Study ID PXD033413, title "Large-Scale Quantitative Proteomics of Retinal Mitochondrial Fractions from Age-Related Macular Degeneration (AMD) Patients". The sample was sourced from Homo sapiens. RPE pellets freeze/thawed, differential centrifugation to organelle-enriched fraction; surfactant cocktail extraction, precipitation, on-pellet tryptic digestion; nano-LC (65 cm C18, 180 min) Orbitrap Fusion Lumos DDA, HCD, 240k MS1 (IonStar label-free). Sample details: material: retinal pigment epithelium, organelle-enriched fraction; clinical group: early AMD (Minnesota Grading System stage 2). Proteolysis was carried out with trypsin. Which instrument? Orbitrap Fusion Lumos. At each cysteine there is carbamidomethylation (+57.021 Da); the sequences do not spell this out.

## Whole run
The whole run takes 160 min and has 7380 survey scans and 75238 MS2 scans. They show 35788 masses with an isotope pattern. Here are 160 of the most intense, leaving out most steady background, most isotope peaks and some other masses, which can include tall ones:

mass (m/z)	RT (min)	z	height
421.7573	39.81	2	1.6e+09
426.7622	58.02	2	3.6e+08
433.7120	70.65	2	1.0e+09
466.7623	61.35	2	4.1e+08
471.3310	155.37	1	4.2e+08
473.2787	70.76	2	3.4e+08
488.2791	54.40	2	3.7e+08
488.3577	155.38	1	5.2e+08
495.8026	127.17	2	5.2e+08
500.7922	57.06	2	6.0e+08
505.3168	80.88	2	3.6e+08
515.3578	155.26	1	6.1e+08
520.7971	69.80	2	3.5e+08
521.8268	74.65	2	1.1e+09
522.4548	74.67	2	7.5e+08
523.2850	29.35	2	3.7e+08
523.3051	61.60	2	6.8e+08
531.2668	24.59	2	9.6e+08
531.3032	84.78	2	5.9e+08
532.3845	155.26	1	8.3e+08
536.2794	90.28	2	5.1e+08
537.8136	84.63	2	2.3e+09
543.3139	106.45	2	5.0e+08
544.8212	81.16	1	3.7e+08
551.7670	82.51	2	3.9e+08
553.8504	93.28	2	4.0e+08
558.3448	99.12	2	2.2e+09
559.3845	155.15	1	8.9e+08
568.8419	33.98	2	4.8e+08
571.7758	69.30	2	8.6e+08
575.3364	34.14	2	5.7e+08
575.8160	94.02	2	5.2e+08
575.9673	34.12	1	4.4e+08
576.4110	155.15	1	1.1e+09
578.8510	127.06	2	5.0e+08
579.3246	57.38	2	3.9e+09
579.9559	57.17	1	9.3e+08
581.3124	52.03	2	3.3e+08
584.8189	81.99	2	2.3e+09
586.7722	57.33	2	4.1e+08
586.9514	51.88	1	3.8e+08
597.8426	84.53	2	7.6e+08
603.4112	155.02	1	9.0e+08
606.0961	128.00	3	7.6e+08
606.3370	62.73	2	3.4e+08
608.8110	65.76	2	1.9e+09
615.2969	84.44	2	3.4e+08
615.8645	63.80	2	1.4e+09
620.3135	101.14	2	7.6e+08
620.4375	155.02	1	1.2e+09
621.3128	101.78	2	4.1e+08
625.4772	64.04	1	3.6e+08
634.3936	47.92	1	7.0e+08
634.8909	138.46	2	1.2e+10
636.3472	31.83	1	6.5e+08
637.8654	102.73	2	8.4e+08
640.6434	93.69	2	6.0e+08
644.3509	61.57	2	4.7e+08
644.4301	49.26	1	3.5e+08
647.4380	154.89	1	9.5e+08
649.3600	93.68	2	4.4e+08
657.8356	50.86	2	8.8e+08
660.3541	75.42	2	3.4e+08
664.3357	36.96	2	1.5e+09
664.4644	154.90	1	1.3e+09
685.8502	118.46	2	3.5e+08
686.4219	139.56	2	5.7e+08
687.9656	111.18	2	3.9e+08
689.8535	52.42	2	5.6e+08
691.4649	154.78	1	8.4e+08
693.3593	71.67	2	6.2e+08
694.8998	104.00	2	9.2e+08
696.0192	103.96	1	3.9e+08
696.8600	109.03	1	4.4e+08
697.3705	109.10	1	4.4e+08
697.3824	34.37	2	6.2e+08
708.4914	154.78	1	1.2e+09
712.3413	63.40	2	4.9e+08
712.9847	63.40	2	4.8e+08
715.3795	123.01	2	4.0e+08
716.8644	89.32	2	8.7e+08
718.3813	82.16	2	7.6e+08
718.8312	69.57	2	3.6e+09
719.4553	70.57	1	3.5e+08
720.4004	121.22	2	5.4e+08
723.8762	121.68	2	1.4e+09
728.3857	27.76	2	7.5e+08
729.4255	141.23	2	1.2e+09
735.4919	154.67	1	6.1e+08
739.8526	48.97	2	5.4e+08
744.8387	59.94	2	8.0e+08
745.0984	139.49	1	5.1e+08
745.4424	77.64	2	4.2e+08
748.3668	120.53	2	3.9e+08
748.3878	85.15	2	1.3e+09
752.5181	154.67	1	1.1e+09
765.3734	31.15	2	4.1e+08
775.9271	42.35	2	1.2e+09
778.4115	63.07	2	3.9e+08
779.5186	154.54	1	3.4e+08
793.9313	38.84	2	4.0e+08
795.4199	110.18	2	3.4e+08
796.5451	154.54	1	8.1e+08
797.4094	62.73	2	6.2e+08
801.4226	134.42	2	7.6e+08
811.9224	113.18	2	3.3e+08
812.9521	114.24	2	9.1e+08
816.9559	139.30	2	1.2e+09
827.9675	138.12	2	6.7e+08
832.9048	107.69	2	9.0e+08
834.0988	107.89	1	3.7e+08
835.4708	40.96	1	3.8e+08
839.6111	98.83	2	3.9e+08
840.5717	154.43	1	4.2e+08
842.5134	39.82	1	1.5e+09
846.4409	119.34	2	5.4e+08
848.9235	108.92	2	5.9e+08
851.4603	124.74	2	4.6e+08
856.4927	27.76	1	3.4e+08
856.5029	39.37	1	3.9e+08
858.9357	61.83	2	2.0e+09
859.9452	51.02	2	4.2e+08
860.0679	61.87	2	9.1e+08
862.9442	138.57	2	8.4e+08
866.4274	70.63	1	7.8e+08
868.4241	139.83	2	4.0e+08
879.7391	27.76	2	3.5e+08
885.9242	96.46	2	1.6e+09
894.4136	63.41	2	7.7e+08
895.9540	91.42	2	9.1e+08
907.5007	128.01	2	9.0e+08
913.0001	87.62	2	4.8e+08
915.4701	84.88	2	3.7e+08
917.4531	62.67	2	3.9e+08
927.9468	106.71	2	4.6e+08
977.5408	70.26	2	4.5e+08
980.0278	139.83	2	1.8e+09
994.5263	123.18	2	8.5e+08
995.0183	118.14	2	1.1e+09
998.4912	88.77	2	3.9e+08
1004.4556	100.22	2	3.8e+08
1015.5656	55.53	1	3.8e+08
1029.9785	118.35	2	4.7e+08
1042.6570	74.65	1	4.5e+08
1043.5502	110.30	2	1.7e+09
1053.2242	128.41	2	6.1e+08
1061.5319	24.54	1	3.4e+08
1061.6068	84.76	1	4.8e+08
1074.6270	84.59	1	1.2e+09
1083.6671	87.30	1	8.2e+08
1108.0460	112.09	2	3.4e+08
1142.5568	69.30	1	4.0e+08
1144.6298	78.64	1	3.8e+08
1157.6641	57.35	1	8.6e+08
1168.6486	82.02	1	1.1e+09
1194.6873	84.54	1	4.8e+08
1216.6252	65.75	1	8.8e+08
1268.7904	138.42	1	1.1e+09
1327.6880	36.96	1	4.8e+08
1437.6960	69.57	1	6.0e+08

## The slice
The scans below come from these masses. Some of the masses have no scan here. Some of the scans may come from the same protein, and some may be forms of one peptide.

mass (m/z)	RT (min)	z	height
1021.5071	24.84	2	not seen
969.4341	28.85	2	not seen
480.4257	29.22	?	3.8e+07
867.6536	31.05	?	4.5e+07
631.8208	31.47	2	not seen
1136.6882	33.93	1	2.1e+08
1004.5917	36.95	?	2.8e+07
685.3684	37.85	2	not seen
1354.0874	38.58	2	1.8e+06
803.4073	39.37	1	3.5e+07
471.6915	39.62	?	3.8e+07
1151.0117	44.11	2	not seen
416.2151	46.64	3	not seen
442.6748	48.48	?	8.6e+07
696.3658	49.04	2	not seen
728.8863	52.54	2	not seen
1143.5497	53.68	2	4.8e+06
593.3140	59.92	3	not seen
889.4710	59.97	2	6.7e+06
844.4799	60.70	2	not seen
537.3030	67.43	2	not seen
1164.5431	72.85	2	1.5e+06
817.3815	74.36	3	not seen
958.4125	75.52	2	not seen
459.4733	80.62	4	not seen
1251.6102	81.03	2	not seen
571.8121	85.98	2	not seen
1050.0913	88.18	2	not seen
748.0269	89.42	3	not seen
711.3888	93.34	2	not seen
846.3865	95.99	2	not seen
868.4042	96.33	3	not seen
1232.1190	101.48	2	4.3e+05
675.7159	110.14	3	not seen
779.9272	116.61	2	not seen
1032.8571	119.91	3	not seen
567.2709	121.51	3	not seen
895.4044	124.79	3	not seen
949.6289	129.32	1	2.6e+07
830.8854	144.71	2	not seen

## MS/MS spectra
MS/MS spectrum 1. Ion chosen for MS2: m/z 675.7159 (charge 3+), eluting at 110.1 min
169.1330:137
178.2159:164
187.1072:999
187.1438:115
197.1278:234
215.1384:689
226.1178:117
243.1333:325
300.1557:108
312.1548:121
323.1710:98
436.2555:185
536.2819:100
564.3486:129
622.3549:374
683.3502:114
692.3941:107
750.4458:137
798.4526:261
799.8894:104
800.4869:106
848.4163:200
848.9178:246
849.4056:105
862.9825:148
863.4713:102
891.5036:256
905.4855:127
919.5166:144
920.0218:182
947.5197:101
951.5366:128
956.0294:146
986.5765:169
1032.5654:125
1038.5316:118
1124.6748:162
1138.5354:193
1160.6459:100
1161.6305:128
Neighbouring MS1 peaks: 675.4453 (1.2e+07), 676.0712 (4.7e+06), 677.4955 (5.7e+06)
Call: LEGDLVSKMLRAVLQSHK as its M+1 isotope - 55%
From: Tudor domain-containing protein 7 (TDRD7, Q8NHU6), if the peptide is right
Annotated peaks: [(215.1384, "a2+"), (243.1333, "b2+"), (300.1557, "b3+"), (862.9825, "y15++"), (891.5036, "y16++"), (947.5197, "y17-NH3++"), (956.0294, "y17++")]

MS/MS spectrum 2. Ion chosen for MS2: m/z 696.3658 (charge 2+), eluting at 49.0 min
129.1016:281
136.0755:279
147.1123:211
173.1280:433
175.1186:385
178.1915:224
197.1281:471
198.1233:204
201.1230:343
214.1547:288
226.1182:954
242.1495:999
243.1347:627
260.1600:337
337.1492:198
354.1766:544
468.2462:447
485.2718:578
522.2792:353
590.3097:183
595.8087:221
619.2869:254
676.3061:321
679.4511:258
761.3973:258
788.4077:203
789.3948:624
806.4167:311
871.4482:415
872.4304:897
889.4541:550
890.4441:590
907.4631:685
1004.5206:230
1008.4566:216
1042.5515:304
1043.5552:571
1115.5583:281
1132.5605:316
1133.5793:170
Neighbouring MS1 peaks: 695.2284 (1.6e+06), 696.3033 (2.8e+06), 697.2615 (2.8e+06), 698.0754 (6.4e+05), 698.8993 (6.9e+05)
Call: QLEQHGLTPQQI - 90%
From: Lon protease homolog 2, peroxisomal (LONP2, Q86WA8)
Annotated peaks: [(198.1233, "internal PQ-CO"), (214.1547, "a2+"), (226.1182, "internal PQ"), (242.1495, "b2+"), (243.1347, "y2-NH3+"), (260.1600, "y2+"), (354.1766, "internal PQQ"), (468.2462, "y4-NH3+"), (485.2718, "y4+"), (619.2869, "b5-NH3+"), (676.3061, "b6-NH3+"), (788.4077, "b7-H2O+"), (789.3948, "b7-NH3+"), (806.4167, "b7+"), (889.4541, "b8-H2O+"), (890.4441, "b8-NH3+"), (907.4631, "b8+"), (1004.5206, "b9+"), (1115.5583, "b10-NH3+")]

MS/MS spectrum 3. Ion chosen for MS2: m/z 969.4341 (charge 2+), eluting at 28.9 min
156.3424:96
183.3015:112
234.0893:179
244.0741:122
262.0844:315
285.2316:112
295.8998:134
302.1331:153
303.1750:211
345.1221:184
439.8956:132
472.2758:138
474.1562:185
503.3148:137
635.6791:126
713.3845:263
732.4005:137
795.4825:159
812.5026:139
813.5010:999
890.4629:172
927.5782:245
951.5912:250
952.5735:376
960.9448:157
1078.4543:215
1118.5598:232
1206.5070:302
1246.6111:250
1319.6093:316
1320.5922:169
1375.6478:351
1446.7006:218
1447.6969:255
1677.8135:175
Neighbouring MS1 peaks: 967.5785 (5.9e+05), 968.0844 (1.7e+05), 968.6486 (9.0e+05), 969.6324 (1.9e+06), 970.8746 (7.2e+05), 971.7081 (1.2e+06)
Call: CTTEAEQDIEEEKVEK - 90%
From: RELT-like protein 1 (RELL1, Q8IUW5)
Annotated peaks: [(234.0893, "a2+"), (244.0741, "b2-H2O+"), (262.0844, "b2+"), (302.1331, "internal TEA"), (345.1221, "b3-H2O+"), (474.1562, "b4-H2O+"), (503.3148, "y4+"), (890.4629, "y7+"), (1118.5598, "y9+"), (1246.6111, "y10+"), (1375.6478, "y11+"), (1446.7006, "y12+"), (1447.6969, "y12+ isotope")]

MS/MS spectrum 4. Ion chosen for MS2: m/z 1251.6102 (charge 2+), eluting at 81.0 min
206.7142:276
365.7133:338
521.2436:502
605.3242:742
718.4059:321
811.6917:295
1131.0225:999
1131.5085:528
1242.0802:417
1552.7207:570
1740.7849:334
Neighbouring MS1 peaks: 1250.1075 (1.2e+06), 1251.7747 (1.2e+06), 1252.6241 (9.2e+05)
Call: LKPFFEGMSQSSSQTEIGSLNSK - 60%
From: Phosphofurin acidic cluster sorting protein 1 (PACS1, Q6VY07), if the peptide is right
Annotated peaks: [(605.3242, "y6+"), (718.4059, "y7+"), (1131.0225, "y21++"), (1552.7207, "y15+"), (1740.7849, "y17+")]

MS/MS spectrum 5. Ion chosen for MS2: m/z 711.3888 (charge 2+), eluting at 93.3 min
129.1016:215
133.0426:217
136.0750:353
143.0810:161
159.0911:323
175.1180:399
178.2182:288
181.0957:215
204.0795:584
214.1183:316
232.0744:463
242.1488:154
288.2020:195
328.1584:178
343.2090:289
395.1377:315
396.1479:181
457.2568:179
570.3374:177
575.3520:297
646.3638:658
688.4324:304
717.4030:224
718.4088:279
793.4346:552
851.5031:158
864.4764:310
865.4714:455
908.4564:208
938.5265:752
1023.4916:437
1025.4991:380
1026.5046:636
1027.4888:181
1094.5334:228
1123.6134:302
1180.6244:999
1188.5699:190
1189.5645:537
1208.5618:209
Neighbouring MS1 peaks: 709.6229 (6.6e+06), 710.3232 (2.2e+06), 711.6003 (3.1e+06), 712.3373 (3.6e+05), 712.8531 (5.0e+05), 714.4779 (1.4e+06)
Call: AAVGGQSYLSSILR - 99%
From: Phosphofurin acidic cluster sorting protein 1 (PACS1, Q6VY07)
Annotated peaks: [(136.0750, "Imm-Y"), (143.0810, "b2+"), (175.1180, "y1+"), (214.1183, "internal VGG"), (242.1488, "b3+"), (288.2020, "y2+"), (575.3520, "y5+"), (688.4324, "y6+"), (851.5031, "y7+"), (938.5265, "y8+"), (1123.6134, "y10+"), (1180.6244, "y11+")]

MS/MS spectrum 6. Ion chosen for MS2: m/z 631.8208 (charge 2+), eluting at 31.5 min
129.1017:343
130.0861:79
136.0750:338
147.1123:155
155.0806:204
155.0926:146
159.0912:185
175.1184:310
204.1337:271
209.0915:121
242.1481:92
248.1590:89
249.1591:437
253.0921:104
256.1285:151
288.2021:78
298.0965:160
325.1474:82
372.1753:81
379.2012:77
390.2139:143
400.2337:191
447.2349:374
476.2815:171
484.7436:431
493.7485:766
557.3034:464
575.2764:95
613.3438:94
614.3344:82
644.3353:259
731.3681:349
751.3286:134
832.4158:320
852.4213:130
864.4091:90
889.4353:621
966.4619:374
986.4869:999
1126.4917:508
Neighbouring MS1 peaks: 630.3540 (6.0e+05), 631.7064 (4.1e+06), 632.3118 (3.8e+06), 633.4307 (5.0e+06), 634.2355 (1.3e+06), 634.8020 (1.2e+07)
Call: IYPGTSSPAVDR - 99%
From: Retinal-specific phospholipid-transporting ATPase ABCA4 (ABCA4, P78363)
Annotated peaks: [(136.0750, "Imm-Y"), (155.0806, "internal PG"), (175.1184, "y1+"), (249.1591, "a2+"), (256.1285, "internal PGT"), (484.7436, "y10-H2O++"), (493.7485, "y10++"), (557.3034, "y5+"), (575.2764, "y11++"), (644.3353, "y6+"), (731.3681, "y7+"), (832.4158, "y8+"), (889.4353, "y9+"), (986.4869, "y10+")]

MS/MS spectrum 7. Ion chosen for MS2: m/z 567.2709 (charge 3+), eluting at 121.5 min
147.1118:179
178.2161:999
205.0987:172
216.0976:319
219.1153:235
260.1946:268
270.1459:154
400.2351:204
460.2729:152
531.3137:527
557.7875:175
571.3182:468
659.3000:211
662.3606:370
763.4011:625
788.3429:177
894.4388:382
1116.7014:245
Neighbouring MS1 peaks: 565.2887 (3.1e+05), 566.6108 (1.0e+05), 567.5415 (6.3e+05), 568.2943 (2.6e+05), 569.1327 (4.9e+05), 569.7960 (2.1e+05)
Call: TNVEQSFMTMAAEIK - 99%
From: Ras-related protein Rab-1A (RAB1A, P62820)
Annotated peaks: [(147.1118, "y1+"), (216.0976, "b2+"), (260.1946, "y2+"), (460.2729, "y4+"), (531.3137, "y5+"), (659.3000, "b6+"), (662.3606, "y6+"), (763.4011, "y7+"), (788.3429, "b7-H2O+"), (894.4388, "y8+")]

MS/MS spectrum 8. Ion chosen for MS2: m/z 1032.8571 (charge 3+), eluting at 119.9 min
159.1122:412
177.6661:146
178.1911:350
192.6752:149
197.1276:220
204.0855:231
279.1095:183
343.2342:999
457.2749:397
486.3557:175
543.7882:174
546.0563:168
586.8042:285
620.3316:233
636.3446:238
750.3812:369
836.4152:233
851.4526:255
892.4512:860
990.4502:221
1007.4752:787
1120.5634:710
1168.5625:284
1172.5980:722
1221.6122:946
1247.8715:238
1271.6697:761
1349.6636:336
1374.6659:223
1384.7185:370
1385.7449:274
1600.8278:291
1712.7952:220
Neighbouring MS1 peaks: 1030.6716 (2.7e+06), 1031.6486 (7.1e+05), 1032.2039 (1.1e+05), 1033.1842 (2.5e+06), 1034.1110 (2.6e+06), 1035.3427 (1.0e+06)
Call: SVQNLAHPPEVVLTDFQTLDGSQYNPVK - 90%
From: Bifunctional coenzyme A synthase (COASY, Q13057)
Annotated peaks: [(159.1122, "a2+"), (197.1276, "internal PV"), (343.2342, "y3+"), (457.2749, "y4+"), (586.8042, "b11++"), (620.3316, "y5+"), (636.3446, "b12++"), (750.3812, "b7+"), (892.4512, "y8+"), (990.4502, "y9-NH3+"), (1007.4752, "y9+"), (1120.5634, "y10+"), (1172.5980, "b11+"), (1221.6122, "y11+"), (1271.6697, "b12+"), (1349.6636, "y12+"), (1600.8278, "b15+"), (1712.7952, "y15+")]

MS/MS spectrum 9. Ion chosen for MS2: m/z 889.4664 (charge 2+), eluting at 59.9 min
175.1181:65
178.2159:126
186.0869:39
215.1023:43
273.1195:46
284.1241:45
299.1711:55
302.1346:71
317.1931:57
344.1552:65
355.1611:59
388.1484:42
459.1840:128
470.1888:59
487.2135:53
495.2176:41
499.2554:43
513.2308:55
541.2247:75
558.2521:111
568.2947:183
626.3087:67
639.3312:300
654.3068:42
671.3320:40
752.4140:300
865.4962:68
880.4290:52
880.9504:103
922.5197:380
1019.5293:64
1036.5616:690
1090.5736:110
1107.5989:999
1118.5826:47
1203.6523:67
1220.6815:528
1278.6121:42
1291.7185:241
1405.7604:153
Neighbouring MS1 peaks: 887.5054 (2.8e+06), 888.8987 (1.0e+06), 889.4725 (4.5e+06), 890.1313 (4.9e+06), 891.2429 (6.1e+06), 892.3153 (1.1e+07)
Call: VDSANALANGLIAGGHAAR - 99%
From: Spectrin beta chain, non-erythrocytic 2 (SPTBN2, O15020)
Annotated peaks: [(175.1181, "y1+"), (186.0869, "internal AN"), (215.1023, "b2+"), (273.1195, "internal SAN"), (284.1241, "b3-H2O+"), (299.1711, "internal NAL"), (302.1346, "b3+"), (317.1931, "y3+"), (344.1552, "internal SANA"), (355.1611, "b4-H2O+"), (388.1484, "internal DSAN"), (470.1888, "b5-NH3+"), (487.2135, "b5+"), (541.2247, "b6-NH3+"), (558.2521, "b6+"), (568.2947, "y6+"), (639.3312, "y7+"), (654.3068, "b7-NH3+"), (671.3320, "b7+"), (752.4140, "y8+"), (865.4962, "y9+"), (880.9504, "parent-NH3++"), (922.5197, "y10+"), (1019.5293, "y11-NH3+"), (1036.5616, "y11+"), (1090.5736, "y12-NH3+"), (1107.5989, "y12+"), (1203.6523, "y13-NH3+"), (1220.6815, "y13+"), (1291.7185, "y14+"), (1405.7604, "y15+")]

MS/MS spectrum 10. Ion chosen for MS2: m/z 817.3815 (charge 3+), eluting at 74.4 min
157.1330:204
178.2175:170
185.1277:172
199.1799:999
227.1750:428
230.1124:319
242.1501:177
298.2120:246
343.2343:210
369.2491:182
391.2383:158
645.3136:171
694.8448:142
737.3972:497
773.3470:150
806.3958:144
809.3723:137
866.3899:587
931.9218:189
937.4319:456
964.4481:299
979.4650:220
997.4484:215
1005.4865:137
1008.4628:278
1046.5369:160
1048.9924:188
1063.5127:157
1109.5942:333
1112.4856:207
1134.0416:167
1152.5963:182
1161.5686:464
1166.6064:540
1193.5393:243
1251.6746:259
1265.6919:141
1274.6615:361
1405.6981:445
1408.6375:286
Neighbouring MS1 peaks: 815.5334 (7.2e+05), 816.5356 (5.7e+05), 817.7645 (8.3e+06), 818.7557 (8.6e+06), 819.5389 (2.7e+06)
Call: LLTEMVMSHSQGGAAAGSSEDLMK - 90%
From: ADP-ribosylation factor-binding protein GGA1 (GGA1, Q9UJY5)
Annotated peaks: [(199.1799, "a2+"), (227.1750, "b2+"), (391.2383, "y3+"), (773.3470, "y16++"), (809.3723, "y7+"), (866.3899, "y8+"), (931.9218, "y19++"), (937.4319, "y9+"), (997.4484, "y20++"), (1008.4628, "y10+"), (1112.4856, "y22++"), (1193.5393, "y13+"), (1408.6375, "y15+")]

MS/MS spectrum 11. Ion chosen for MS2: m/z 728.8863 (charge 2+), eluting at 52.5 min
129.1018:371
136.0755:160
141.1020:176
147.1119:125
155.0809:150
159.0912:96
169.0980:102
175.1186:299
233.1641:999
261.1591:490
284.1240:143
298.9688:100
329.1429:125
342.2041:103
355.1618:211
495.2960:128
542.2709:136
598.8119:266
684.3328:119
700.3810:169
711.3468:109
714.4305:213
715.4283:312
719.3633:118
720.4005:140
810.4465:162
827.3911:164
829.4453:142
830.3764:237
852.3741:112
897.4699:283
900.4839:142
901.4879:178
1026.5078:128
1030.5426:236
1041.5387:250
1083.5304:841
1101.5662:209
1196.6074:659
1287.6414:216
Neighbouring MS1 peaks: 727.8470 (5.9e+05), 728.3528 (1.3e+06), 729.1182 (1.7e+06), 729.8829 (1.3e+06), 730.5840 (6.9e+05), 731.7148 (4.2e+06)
Call: FLLGESSVEYGKK - 99%
From: Fatty acid desaturase 3 (FADS3, Q9Y5Q0)
Annotated peaks: [(129.1018, "y1-H2O+"), (136.0755, "Imm-Y"), (147.1119, "y1+"), (233.1641, "a2+"), (261.1591, "b2+"), (495.2960, "y4+"), (542.2709, "y10++"), (598.8119, "y11++"), (810.4465, "y7+"), (897.4699, "y8+"), (1026.5078, "y9+"), (1083.5304, "y10+"), (1196.6074, "y11+")]

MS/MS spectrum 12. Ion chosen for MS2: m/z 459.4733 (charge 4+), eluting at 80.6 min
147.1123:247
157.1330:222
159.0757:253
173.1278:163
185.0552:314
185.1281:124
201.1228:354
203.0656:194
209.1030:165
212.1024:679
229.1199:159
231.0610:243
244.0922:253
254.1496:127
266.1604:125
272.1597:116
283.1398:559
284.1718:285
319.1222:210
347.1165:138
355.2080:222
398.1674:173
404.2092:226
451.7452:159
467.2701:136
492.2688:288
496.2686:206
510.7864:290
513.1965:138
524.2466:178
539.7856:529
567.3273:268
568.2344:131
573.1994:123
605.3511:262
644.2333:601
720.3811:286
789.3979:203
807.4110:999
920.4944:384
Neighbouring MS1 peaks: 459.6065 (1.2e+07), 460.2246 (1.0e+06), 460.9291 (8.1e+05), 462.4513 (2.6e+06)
Call: DDMPNALSALSDLHAHK - 99%
From: Hemoglobin subunit alpha (HBA1, P69905) (or a close relative)
Annotated peaks: [(147.1123, "y1+"), (157.1330, "internal AL-CO"), (159.0757, "internal SA"), (173.1278, "internal LS-CO"), (185.1281, "internal AL"), (201.1228, "internal LS"), (203.0656, "a2+"), (209.1030, "internal HA"), (212.1024, "internal PN"), (229.1199, "internal DL"), (231.0610, "b2+"), (254.1496, "internal ALS-H2O"), (266.1604, "y2-H2O+"), (272.1597, "internal ALS"), (283.1398, "internal PNA"), (284.1718, "y2+"), (355.2080, "y3+"), (404.2092, "y7++"), (451.7452, "y8-H2O++"), (492.2688, "y4+"), (496.2686, "y9++"), (539.7856, "y10++"), (573.1994, "b5+"), (605.3511, "y5+"), (644.2333, "b6+"), (720.3811, "y6+"), (789.3979, "y7-H2O+"), (807.4110, "y7+"), (920.4944, "y8+")]

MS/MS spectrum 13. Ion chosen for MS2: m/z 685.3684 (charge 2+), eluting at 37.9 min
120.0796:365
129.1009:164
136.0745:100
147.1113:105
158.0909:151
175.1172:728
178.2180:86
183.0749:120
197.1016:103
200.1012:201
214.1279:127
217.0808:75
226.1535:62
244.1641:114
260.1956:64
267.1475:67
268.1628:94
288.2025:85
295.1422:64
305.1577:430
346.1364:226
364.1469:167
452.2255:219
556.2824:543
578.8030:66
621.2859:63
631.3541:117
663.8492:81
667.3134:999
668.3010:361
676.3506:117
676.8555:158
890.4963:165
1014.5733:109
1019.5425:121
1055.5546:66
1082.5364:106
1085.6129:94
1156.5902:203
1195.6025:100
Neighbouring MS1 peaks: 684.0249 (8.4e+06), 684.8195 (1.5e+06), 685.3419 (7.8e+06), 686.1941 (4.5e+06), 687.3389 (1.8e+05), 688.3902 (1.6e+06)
Call: GRHETTWTILR - 99%
From: Mitochondrial Rho GTPase 2 (RHOT2, Q8IXI1)
Annotated peaks: [(158.0909, "y1-NH3+"), (175.1172, "y1+"), (197.1016, "b2-NH3+"), (214.1279, "b2+"), (288.2025, "y2+"), (578.8030, "y9++"), (676.3506, "parent-H2O++"), (676.8555, "parent-NH3++"), (890.4963, "y7+"), (1019.5425, "y8+"), (1082.5364, "b9+"), (1156.5902, "y9+"), (1195.6025, "b10+")]

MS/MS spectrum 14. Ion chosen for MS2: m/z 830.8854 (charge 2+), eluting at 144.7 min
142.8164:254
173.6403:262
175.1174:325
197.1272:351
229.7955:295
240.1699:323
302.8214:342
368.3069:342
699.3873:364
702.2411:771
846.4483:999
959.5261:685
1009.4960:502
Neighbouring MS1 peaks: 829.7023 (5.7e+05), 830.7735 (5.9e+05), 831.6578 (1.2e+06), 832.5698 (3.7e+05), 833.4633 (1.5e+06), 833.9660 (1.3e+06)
Call: [Gln->pyro-Glu]-QTEDNMLFYTIFR - 90%
From: Regulator of MON1-CCZ1 complex (RMC1, Q96DM3)
Annotated peaks: [(175.1174, "y1+"), (699.3873, "y5+"), (702.2411, "b6+"), (846.4483, "y6+"), (959.5261, "y7+")]

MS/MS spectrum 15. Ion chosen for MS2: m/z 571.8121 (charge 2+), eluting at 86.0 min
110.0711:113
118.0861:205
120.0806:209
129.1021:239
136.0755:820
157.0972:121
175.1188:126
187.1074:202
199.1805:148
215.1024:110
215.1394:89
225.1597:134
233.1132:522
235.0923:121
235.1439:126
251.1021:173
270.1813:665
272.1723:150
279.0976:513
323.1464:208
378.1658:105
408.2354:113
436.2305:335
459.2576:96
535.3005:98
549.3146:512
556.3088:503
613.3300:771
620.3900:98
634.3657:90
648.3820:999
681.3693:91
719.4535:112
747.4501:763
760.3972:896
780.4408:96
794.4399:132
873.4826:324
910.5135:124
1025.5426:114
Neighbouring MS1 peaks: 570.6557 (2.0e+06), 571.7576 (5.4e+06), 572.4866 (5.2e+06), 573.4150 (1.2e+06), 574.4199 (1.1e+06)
Call: GAHGIIVVYDV - 99%
From: Ras-related protein Rab-1A (RAB1A, P62820) (or a close relative)
Annotated peaks: [(110.0711, "Imm-H"), (118.0861, "y1+"), (136.0755, "Imm-Y"), (215.1024, "y2-H2O+"), (233.1132, "y2+"), (251.1021, "internal YD-CO"), (279.0976, "internal YD"), (323.1464, "b4+"), (378.1658, "y3-H2O+"), (408.2354, "a5+"), (436.2305, "b5+"), (549.3146, "b6+"), (620.3900, "a7+"), (648.3820, "b7+"), (719.4535, "a8+"), (747.4501, "b8+"), (910.5135, "b9+"), (1025.5426, "b10+")]

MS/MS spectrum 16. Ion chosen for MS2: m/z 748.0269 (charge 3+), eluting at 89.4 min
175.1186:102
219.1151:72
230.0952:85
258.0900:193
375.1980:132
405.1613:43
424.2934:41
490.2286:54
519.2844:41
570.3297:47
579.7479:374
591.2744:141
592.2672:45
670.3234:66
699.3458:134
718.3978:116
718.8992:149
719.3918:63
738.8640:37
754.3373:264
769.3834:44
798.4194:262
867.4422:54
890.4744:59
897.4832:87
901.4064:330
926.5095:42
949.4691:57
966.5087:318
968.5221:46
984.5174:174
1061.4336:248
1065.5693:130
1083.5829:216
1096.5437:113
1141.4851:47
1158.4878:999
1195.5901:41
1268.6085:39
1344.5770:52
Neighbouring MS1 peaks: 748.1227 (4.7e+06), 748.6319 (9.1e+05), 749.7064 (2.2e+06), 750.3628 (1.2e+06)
Call: no confident match

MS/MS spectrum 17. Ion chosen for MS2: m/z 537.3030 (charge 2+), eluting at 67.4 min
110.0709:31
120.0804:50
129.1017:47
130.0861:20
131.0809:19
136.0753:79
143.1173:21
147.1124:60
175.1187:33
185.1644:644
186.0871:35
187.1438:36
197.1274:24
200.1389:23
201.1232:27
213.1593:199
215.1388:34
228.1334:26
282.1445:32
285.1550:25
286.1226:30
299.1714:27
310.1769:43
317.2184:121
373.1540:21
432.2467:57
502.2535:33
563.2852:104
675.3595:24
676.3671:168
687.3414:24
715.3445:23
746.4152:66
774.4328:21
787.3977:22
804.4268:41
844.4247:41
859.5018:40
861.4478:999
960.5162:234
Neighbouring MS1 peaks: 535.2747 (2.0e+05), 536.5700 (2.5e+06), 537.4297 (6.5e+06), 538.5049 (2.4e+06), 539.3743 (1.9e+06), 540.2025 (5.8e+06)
Call: IVGQLMDGLK - 99%
From: Autotaxin (ENPP2, Q13822)
Annotated peaks: [(129.1017, "y1-H2O+"), (130.0861, "y1-NH3+"), (147.1124, "y1+"), (185.1644, "a2+"), (186.0871, "internal GQ"), (213.1593, "b2+"), (282.1445, "y5++"), (285.1550, "internal VGQ"), (299.1714, "internal GQL"), (317.2184, "y3+"), (432.2467, "y4+"), (563.2852, "y5+"), (676.3671, "y6+"), (787.3977, "y7-NH3+"), (804.4268, "y7+"), (844.4247, "y8-NH3+"), (861.4478, "y8+"), (960.5162, "y9+")]

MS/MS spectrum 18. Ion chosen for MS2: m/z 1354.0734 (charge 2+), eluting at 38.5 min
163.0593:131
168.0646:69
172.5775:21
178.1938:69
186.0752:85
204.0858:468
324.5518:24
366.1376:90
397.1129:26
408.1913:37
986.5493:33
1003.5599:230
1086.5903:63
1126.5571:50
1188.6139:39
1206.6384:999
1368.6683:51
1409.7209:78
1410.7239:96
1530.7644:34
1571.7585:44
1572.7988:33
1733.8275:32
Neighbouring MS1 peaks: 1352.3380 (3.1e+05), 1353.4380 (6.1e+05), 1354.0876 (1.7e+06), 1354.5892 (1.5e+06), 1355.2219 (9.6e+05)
Call: no peptide assigned

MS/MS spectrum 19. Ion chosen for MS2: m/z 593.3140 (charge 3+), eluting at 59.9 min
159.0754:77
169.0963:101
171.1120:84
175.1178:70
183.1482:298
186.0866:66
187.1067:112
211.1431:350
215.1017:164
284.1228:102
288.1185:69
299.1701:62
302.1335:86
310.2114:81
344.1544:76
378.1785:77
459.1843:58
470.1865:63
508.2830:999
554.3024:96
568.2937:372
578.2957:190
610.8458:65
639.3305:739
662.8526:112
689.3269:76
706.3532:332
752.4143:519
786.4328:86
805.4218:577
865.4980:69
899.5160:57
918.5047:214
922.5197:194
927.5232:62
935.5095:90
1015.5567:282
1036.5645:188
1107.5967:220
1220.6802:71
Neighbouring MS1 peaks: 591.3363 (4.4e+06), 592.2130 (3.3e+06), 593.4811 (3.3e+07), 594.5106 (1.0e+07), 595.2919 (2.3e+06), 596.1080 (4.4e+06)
The same neutral mass as scan 9, in a different charge state and at about the same time. Shared peaks include that scan's y6+, y7+, y8+, y9+, y10+, y11+, y12+ and y13+.
Call: VDSANALANGLIAGGHAAR - 99%
From: Spectrin beta chain, non-erythrocytic 2 (SPTBN2, O15020)
Annotated peaks: [(159.0754, "internal SA"), (175.1178, "y1+"), (186.0866, "internal AN"), (187.1067, "a2+"), (215.1017, "b2+"), (284.1228, "b3-H2O+"), (299.1701, "internal NAL"), (302.1335, "b3+"), (344.1544, "internal SANA"), (470.1865, "b5-NH3+"), (554.3024, "y12++"), (568.2937, "y6+"), (610.8458, "y13++"), (639.3305, "y7+"), (752.4143, "y8+"), (865.4980, "y9+"), (922.5197, "y10+"), (1036.5645, "y11+"), (1107.5967, "y12+"), (1220.6802, "y13+")]
Further peaks fit a co-eluting peptide: VAPLVQSLCAK/2 at m/z 593.33, with b2+ 171.1120, y3+ 378.1785, y5+ 578.2957, y6+ 706.3532, y7+ 805.4218, y8+ 918.5047, y9+ 1015.5567

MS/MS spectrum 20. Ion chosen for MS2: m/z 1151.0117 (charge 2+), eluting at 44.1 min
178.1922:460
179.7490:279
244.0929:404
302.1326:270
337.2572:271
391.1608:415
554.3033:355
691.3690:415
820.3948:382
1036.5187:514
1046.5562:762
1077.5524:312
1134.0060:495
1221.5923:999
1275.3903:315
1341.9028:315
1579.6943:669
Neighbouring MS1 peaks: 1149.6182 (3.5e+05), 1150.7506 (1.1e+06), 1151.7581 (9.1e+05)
Call: ENFMTVDQDGSGTVEHHELR - 90%
From: Grancalcin (GCA, P28676)
Annotated peaks: [(244.0929, "b2+"), (391.1608, "b3+"), (554.3033, "y4+"), (691.3690, "y5+"), (820.3948, "y6+"), (1077.5524, "y9+"), (1221.5923, "y11+"), (1579.6943, "y14+")]

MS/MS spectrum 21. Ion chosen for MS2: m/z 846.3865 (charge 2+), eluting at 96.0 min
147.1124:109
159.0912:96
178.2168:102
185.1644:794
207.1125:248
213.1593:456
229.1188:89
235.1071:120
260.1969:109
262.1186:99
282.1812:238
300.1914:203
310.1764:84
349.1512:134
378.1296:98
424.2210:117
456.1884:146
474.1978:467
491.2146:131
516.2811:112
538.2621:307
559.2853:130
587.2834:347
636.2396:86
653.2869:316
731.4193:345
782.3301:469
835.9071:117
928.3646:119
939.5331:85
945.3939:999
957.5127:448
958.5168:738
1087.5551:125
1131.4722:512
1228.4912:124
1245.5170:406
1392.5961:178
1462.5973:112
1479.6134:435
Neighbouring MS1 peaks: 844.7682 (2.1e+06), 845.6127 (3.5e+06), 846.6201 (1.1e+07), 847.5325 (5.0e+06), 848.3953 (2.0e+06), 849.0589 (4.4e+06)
Call: VLSFNWYEDNNYK - 99%
From: Retinal-specific phospholipid-transporting ATPase ABCA4 (ABCA4, P78363)
Annotated peaks: [(147.1124, "y1+"), (159.0912, "Imm-W"), (185.1644, "a2+"), (207.1125, "internal SF-CO"), (213.1593, "b2+"), (235.1071, "internal SF"), (262.1186, "internal FN"), (282.1812, "b3-H2O+"), (300.1914, "b3+"), (310.1764, "y2+"), (349.1512, "internal SFN"), (424.2210, "y3+"), (538.2621, "y4+"), (653.2869, "y5+"), (782.3301, "y6+"), (928.3646, "y7-NH3+"), (945.3939, "y7+"), (1131.4722, "y8+"), (1228.4912, "y9-NH3+"), (1245.5170, "y9+"), (1392.5961, "y10+"), (1462.5973, "y11-NH3+"), (1479.6134, "y11+")]

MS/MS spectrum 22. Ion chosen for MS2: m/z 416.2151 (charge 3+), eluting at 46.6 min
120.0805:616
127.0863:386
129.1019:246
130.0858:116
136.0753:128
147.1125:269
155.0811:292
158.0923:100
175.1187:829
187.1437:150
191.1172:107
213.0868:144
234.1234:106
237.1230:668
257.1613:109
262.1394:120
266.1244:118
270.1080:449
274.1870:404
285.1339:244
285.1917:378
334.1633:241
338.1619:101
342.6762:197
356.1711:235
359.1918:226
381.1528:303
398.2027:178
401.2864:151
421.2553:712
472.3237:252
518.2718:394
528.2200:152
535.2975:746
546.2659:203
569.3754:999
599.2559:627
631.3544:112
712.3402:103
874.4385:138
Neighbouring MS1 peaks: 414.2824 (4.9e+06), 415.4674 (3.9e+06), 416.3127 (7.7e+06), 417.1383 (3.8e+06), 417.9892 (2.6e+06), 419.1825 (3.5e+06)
Call: AFHQDLNFVR - 99%
From: Fatty acid desaturase 3 (FADS3, Q9Y5Q0)
Annotated peaks: [(120.0805, "Imm-F"), (158.0923, "y1-NH3+"), (175.1187, "y1+"), (191.1172, "a2+"), (257.1613, "y2-NH3+"), (266.1244, "internal HQ"), (274.1870, "y2+"), (285.1339, "internal FH"), (338.1619, "b3-H2O+"), (356.1711, "b3+"), (381.1528, "internal HQD"), (421.2553, "y3+"), (518.2718, "y4-NH3+"), (528.2200, "internal FHQD"), (535.2975, "y4+"), (599.2559, "b5+"), (631.3544, "y5-NH3+"), (712.3402, "b6+"), (874.4385, "y7-NH3+")]

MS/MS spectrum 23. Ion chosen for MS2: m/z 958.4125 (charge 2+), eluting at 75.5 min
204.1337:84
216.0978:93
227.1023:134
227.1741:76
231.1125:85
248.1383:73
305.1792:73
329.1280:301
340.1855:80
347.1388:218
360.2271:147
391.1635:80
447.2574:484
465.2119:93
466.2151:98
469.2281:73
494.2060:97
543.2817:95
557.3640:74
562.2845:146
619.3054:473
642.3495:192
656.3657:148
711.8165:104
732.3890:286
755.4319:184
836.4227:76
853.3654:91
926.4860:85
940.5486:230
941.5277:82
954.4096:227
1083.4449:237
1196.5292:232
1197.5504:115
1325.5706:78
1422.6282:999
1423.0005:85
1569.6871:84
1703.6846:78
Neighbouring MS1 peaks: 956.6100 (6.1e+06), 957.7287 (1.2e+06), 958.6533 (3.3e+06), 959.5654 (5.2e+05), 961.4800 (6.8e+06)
Call: MSQFPEIETCVECSAK - 99%
From: Mitochondrial Rho GTPase 2 (RHOT2, Q8IXI1)
Annotated peaks: [(216.0978, "internal SQ"), (227.1023, "internal PE"), (305.1792, "y3+"), (329.1280, "b3-H2O+"), (340.1855, "internal PEI"), (347.1388, "b3+"), (465.2119, "y4+"), (466.2151, "a4+"), (469.2281, "internal PEIE"), (494.2060, "b4+"), (711.8165, "y12++"), (853.3654, "y7+"), (954.4096, "y8+"), (1083.4449, "y9+"), (1196.5292, "y10+"), (1325.5706, "y11+"), (1422.6282, "y12+"), (1569.6871, "y13+")]

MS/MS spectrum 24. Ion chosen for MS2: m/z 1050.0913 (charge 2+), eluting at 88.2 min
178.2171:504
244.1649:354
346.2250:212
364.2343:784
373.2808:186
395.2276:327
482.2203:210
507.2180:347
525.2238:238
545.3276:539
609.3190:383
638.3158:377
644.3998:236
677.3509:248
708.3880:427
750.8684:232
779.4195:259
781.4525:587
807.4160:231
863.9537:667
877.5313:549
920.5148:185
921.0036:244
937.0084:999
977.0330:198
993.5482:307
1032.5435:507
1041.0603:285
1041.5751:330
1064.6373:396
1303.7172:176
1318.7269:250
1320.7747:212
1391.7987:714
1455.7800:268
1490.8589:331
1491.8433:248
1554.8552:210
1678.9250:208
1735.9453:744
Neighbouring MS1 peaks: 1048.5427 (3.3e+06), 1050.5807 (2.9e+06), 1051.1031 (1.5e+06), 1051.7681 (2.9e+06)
Call: ILHGGMVAQQGLLHVGDIIK - 99%
From: MAGUK p55 subfamily member 2 (MPP2, Q14168)
Annotated peaks: [(346.2250, "b3-H2O+"), (364.2343, "b3+"), (373.2808, "y3+"), (545.3276, "y5+"), (609.3190, "b6+"), (644.3998, "y6+"), (708.3880, "b7+"), (779.4195, "b8+"), (781.4525, "y7+"), (863.9537, "b17++"), (937.0084, "y18++"), (977.0330, "b19++"), (993.5482, "y19++"), (1041.5751, "parent-NH3++"), (1064.6373, "y10+"), (1303.7172, "y12-NH3+"), (1318.7269, "b13+"), (1320.7747, "y12+"), (1391.7987, "y13+"), (1455.7800, "b14+"), (1490.8589, "y14+"), (1554.8552, "b15+"), (1678.9250, "y16+"), (1735.9453, "y17+")]

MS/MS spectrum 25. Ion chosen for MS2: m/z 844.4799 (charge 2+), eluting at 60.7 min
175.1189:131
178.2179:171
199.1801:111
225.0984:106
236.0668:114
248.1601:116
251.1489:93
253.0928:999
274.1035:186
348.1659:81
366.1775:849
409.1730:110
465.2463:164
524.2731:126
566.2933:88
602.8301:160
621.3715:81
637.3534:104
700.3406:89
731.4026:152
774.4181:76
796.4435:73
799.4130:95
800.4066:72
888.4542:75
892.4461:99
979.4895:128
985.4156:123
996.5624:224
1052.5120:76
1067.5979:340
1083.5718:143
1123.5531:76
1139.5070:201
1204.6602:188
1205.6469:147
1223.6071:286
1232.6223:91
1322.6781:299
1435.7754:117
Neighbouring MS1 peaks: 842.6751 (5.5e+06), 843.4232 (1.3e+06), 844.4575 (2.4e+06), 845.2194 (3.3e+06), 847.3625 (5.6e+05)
Call: LISGLHASINVHLSAR - 90%
From: ERO1-like protein alpha (ERO1A, Q96HE7)
Annotated peaks: [(175.1189, "y1+"), (199.1801, "a2+"), (602.8301, "y11++"), (621.3715, "b6+"), (731.4026, "y14++"), (796.4435, "y7+"), (996.5624, "y9+"), (1067.5979, "y10+"), (1204.6602, "y11+")]
Further peaks fit a co-eluting peptide: DHLVTAYNHLFETK/2 at m/z 844.42, with y2+ 248.1601, b2+ 253.0928, b3+ 366.1775, b4+ 465.2463, y4+ 524.2731, b5+ 566.2933, y5+ 637.3534, y6+ 774.4181, y7+ 888.4542, y10+ 1223.6071, y11+ 1322.6781

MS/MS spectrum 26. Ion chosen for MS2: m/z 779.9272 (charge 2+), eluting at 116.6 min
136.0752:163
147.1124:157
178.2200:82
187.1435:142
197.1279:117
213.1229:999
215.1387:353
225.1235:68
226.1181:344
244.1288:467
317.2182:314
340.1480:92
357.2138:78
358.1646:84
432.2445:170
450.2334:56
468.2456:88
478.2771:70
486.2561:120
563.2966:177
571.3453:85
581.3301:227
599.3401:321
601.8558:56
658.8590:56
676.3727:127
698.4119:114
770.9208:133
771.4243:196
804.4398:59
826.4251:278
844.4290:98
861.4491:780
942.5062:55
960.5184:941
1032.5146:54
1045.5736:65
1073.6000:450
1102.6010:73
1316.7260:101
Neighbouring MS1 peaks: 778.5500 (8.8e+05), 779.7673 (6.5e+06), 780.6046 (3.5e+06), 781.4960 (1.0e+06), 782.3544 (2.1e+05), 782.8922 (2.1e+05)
Against scan 17, the neutral mass is about 485.25 Da heavier. The peaks in common include that scan's y1+, y3+, y4+, y6+, y7+, y8+ and y9+. Moved by the same mass: that scan's b2+ to 698.4119 (b6+ here).
Call: EIDKIVGQLMDGLK - 99%
From: Autotaxin (ENPP2, Q13822)
Annotated peaks: [(147.1124, "y1+"), (215.1387, "a2+"), (225.1235, "b2-H2O+"), (244.1288, "internal DK"), (317.2182, "y3+"), (340.1480, "b3-H2O+"), (357.2138, "internal IDK"), (358.1646, "b3+"), (432.2445, "y4+"), (468.2456, "b4-H2O+"), (486.2561, "b4+"), (571.3453, "a5+"), (581.3301, "b5-H2O+"), (599.3401, "b5+"), (658.8590, "y12++"), (676.3727, "y6+"), (698.4119, "b6+"), (770.9208, "parent-H2O++"), (771.4243, "parent-NH3++"), (804.4398, "y7+"), (844.4290, "y8-NH3+"), (861.4491, "y8+"), (942.5062, "y9-H2O+"), (960.5184, "y9+"), (1073.6000, "y10+"), (1316.7260, "y12+")]

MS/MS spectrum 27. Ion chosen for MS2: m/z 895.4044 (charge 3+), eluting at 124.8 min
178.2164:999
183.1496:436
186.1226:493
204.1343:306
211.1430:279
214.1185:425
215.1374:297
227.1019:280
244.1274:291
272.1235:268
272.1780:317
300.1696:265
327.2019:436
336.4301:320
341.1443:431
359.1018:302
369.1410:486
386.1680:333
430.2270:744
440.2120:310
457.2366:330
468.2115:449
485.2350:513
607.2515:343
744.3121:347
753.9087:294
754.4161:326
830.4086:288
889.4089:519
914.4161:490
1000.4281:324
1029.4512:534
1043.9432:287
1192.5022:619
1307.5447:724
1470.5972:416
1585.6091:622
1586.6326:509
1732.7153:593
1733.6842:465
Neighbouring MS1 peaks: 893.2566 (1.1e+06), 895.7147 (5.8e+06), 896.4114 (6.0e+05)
Call: N[Deamidated]GVNVISGPIFDYDYDGLHDTEDK - 90%
From: Autotaxin (ENPP2, Q13822)
Annotated peaks: [(183.1496, "internal PI-CO"), (186.1226, "internal VN-CO"), (211.1430, "internal PI"), (214.1185, "internal VN"), (244.1274, "a3+"), (272.1235, "b3+"), (327.2019, "internal NVI"), (369.1410, "b4-NH3+"), (386.1680, "b4+"), (457.2366, "a5+"), (468.2115, "b5-NH3+"), (485.2350, "b5+"), (607.2515, "y5+"), (744.3121, "y6+"), (889.4089, "parent-H2O+++"), (914.4161, "y8+"), (1000.4281, "y17++"), (1029.4512, "y9+"), (1043.9432, "y18++"), (1192.5022, "y10+"), (1307.5447, "y11+"), (1470.5972, "y12+"), (1585.6091, "y13+"), (1732.7153, "y14+")]

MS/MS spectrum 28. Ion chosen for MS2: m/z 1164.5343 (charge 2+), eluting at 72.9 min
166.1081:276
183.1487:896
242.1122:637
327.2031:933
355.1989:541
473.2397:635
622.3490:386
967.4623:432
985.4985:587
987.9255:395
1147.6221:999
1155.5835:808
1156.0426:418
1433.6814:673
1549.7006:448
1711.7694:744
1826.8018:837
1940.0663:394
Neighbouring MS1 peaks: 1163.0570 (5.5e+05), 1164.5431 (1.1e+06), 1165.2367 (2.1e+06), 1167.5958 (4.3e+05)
Call: SGPIFDYDYDGLHDTEDKIK - 90%
From: Autotaxin (ENPP2, Q13822)
Annotated peaks: [(242.1122, "b3+"), (327.2031, "a4+"), (355.1989, "b4+"), (473.2397, "internal PIFD"), (985.4985, "y8+"), (1155.5835, "y10+"), (1433.6814, "y12+"), (1711.7694, "y14+"), (1826.8018, "y15+")]

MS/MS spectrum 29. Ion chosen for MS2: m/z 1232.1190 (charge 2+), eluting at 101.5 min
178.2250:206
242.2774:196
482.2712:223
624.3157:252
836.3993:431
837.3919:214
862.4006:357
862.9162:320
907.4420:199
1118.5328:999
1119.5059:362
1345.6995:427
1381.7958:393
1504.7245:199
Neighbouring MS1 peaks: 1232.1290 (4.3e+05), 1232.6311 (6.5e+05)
Call: KQPAGNYSLSSVLPNAPDMAQFK - 90%
From: ADP-ribosylation factor GTPase-activating protein 3 (ARFGAP3, Q9NP61)
Annotated peaks: [(482.2712, "b5+"), (624.3157, "y5+"), (836.3993, "y7+"), (907.4420, "y8+"), (1118.5328, "y10+"), (1345.6995, "b13+"), (1504.7245, "y14+")]

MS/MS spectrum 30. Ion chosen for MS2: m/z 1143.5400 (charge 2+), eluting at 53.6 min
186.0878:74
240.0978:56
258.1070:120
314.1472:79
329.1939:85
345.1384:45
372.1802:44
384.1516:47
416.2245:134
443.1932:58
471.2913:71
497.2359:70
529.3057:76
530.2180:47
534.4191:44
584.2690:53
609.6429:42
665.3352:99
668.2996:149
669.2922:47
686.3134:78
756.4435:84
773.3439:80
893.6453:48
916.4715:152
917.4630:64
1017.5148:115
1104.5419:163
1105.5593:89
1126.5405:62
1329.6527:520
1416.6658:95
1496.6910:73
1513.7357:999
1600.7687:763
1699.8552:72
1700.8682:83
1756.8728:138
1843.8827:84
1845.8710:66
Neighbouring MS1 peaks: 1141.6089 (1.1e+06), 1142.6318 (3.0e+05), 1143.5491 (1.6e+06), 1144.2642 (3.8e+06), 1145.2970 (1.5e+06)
Call: GQQESGVSPSPQSTCGGLLSGPR - 99%
From: Membrane frizzled-related protein (MFRP, Q9BY79)
Annotated peaks: [(186.0878, "b2+"), (240.0978, "internal QE-H2O"), (258.1070, "internal QE"), (314.1472, "b3+"), (329.1939, "y3+"), (345.1384, "internal QES"), (416.2245, "y4+"), (443.1932, "b4+"), (497.2359, "internal PSPQS"), (529.3057, "y5+"), (530.2180, "b5+"), (665.3352, "y13++"), (668.2996, "b7-H2O+"), (669.2922, "b7-NH3+"), (686.3134, "b7+"), (756.4435, "y8+"), (773.3439, "b8+"), (916.4715, "y9+"), (1017.5148, "y10+"), (1104.5419, "y11+"), (1329.6527, "y13+"), (1416.6658, "y14+"), (1496.6910, "y15-NH3+"), (1513.7357, "y15+"), (1600.7687, "y16+"), (1699.8552, "y17+"), (1700.8682, "y17+ isotope"), (1756.8728, "y18+"), (1843.8827, "y19+")]

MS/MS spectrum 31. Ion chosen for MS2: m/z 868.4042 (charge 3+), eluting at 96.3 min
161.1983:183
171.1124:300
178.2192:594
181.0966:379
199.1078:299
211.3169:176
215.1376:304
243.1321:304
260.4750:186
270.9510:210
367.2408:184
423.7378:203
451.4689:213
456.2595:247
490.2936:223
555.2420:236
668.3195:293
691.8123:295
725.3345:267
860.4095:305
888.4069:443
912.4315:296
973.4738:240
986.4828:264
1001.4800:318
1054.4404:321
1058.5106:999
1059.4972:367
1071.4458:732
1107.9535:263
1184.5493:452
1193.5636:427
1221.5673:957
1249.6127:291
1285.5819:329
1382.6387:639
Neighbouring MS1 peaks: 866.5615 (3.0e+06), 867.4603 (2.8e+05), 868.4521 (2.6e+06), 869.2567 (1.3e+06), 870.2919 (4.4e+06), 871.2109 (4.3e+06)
Call: SCLGHLGYLGYPTLCEQDQAHAI - 90%
From: Mitochondrial Rho GTPase 2 (RHOT2, Q8IXI1)
Annotated peaks: [(171.1124, "internal LG"), (181.0966, "internal PT-H2O"), (199.1078, "internal PT"), (215.1376, "internal TL"), (555.2420, "b5+"), (668.3195, "b6+"), (691.8123, "y12++"), (725.3345, "b7+"), (860.4095, "a8+"), (888.4069, "b8+"), (1001.4800, "b9+"), (1054.4404, "y9-NH3+"), (1058.5106, "b10+"), (1071.4458, "y9+"), (1184.5493, "y10+"), (1221.5673, "b11+"), (1285.5819, "y11+"), (1382.6387, "y12+")]

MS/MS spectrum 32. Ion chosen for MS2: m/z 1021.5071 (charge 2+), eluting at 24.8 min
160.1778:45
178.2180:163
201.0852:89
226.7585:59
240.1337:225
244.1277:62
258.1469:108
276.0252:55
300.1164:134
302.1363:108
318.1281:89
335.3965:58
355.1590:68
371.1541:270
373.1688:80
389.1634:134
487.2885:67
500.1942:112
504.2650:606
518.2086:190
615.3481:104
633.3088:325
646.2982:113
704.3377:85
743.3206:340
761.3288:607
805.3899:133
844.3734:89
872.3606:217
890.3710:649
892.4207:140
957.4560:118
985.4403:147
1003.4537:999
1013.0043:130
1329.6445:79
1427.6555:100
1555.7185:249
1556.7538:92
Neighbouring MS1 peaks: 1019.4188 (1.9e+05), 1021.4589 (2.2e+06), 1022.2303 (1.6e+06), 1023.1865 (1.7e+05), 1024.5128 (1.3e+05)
Call: KETKPEPMEEDLPENKK - 90%
From: Stress-induced-phosphoprotein 1 (STIP1, P31948)
Annotated peaks: [(240.1337, "b2-H2O+"), (258.1469, "b2+"), (487.2885, "b4+"), (615.3481, "y5+"), (957.4560, "y16++"), (1013.0043, "parent-NH3++"), (1329.6445, "y11+"), (1427.6555, "b12+"), (1555.7185, "y13+")]

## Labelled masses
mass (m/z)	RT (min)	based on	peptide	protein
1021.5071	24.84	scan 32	KETKPEPMEEDLPENKK	STIP1
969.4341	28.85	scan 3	CTTEAEQDIEEEKVEK	RELL1
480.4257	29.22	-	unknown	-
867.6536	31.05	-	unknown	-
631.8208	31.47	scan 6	IYPGTSSPAVDR	ABCA4
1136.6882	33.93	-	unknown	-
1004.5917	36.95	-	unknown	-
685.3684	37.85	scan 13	GRHETTWTILR	RHOT2
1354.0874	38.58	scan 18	unknown	-
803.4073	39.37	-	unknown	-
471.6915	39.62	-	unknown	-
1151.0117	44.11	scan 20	ENFMTVDQDGSGTVEHHELR	GCA
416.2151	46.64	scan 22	AFHQDLNFVR	FADS3
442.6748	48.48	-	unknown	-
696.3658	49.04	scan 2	QLEQHGLTPQQI	LONP2
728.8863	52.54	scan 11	FLLGESSVEYGKK	FADS3
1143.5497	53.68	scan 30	GQQESGVSPSPQSTCGGLLSGPR	MFRP
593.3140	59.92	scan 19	VDSANALANGLIAGGHAAR	SPTBN2
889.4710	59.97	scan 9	VDSANALANGLIAGGHAAR	SPTBN2
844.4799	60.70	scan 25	LISGLHASINVHLSAR	ERO1A
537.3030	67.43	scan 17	IVGQLMDGLK	ENPP2
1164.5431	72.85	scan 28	SGPIFDYDYDGLHDTEDKIK	ENPP2
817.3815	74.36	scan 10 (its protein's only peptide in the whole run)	LLTEMVMSHSQGGAAAGSSEDLMK	GGA1 (rests on one peptide)
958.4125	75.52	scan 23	MSQFPEIETCVECSAK	RHOT2
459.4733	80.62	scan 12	DDMPNALSALSDLHAHK	HBA1 (or a close relative)
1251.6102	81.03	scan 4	LKPFFEGMSQSSSQTEIGSLNSK (uncertain)	PACS1, if the peptide is right
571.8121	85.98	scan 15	GAHGIIVVYDV	RAB1A (or a close relative)
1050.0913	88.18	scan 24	ILHGGMVAQQGLLHVGDIIK	MPP2
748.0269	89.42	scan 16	unknown	-
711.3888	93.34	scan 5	AAVGGQSYLSSILR	PACS1
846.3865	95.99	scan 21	VLSFNWYEDNNYK	ABCA4
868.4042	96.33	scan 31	SCLGHLGYLGYPTLCEQDQAHAI	RHOT2
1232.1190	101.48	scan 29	KQPAGNYSLSSVLPNAPDMAQFK	ARFGAP3
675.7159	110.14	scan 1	LEGDLVSKMLRAVLQSHK as its M+1 isotope (uncertain)	TDRD7, if the peptide is right
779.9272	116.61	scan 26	EIDKIVGQLMDGLK	ENPP2
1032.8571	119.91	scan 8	SVQNLAHPPEVVLTDFQTLDGSQYNPVK	COASY
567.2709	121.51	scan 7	TNVEQSFMTMAAEIK	RAB1A
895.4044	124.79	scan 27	N[Deamidated]GVNVISGPIFDYDYDGLHDTEDK	ENPP2
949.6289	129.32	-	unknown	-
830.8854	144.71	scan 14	[Gln->pyro-Glu]-QTEDNMLFYTIFR	RMC1

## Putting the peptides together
- Scans 6 and 21: 2 peptides of Retinal-specific phospholipid-transporting ATPase ABCA4 (ABCA4, P78363). These scans cover residues 334-346 and 1946-1957 of its 2273 residues.
- Scans 7 and 15: 2 peptides of Ras-related protein Rab-1A (RAB1A, P62820). These scans cover residues 83-93 and 159-173 of its 205 residues. 1 of the peptides could also come from a close relative.
- Scans 11 and 22: 2 peptides of Fatty acid desaturase 3 (FADS3, Q9Y5Q0). These scans cover residues 76-85 and 241-253 of its 445 residues.
- Scans 13, 23 and 31: 3 peptides of Mitochondrial Rho GTPase 2 (RHOT2, Q8IXI1). These scans cover residues 135-150, 262-272 and 375-397 of its 618 residues.
- Scans 17, 26, 27 and 28: 4 peptides of Autotaxin (ENPP2, Q13822). These scans cover residues 331-344 and 729-754 of its 863 residues.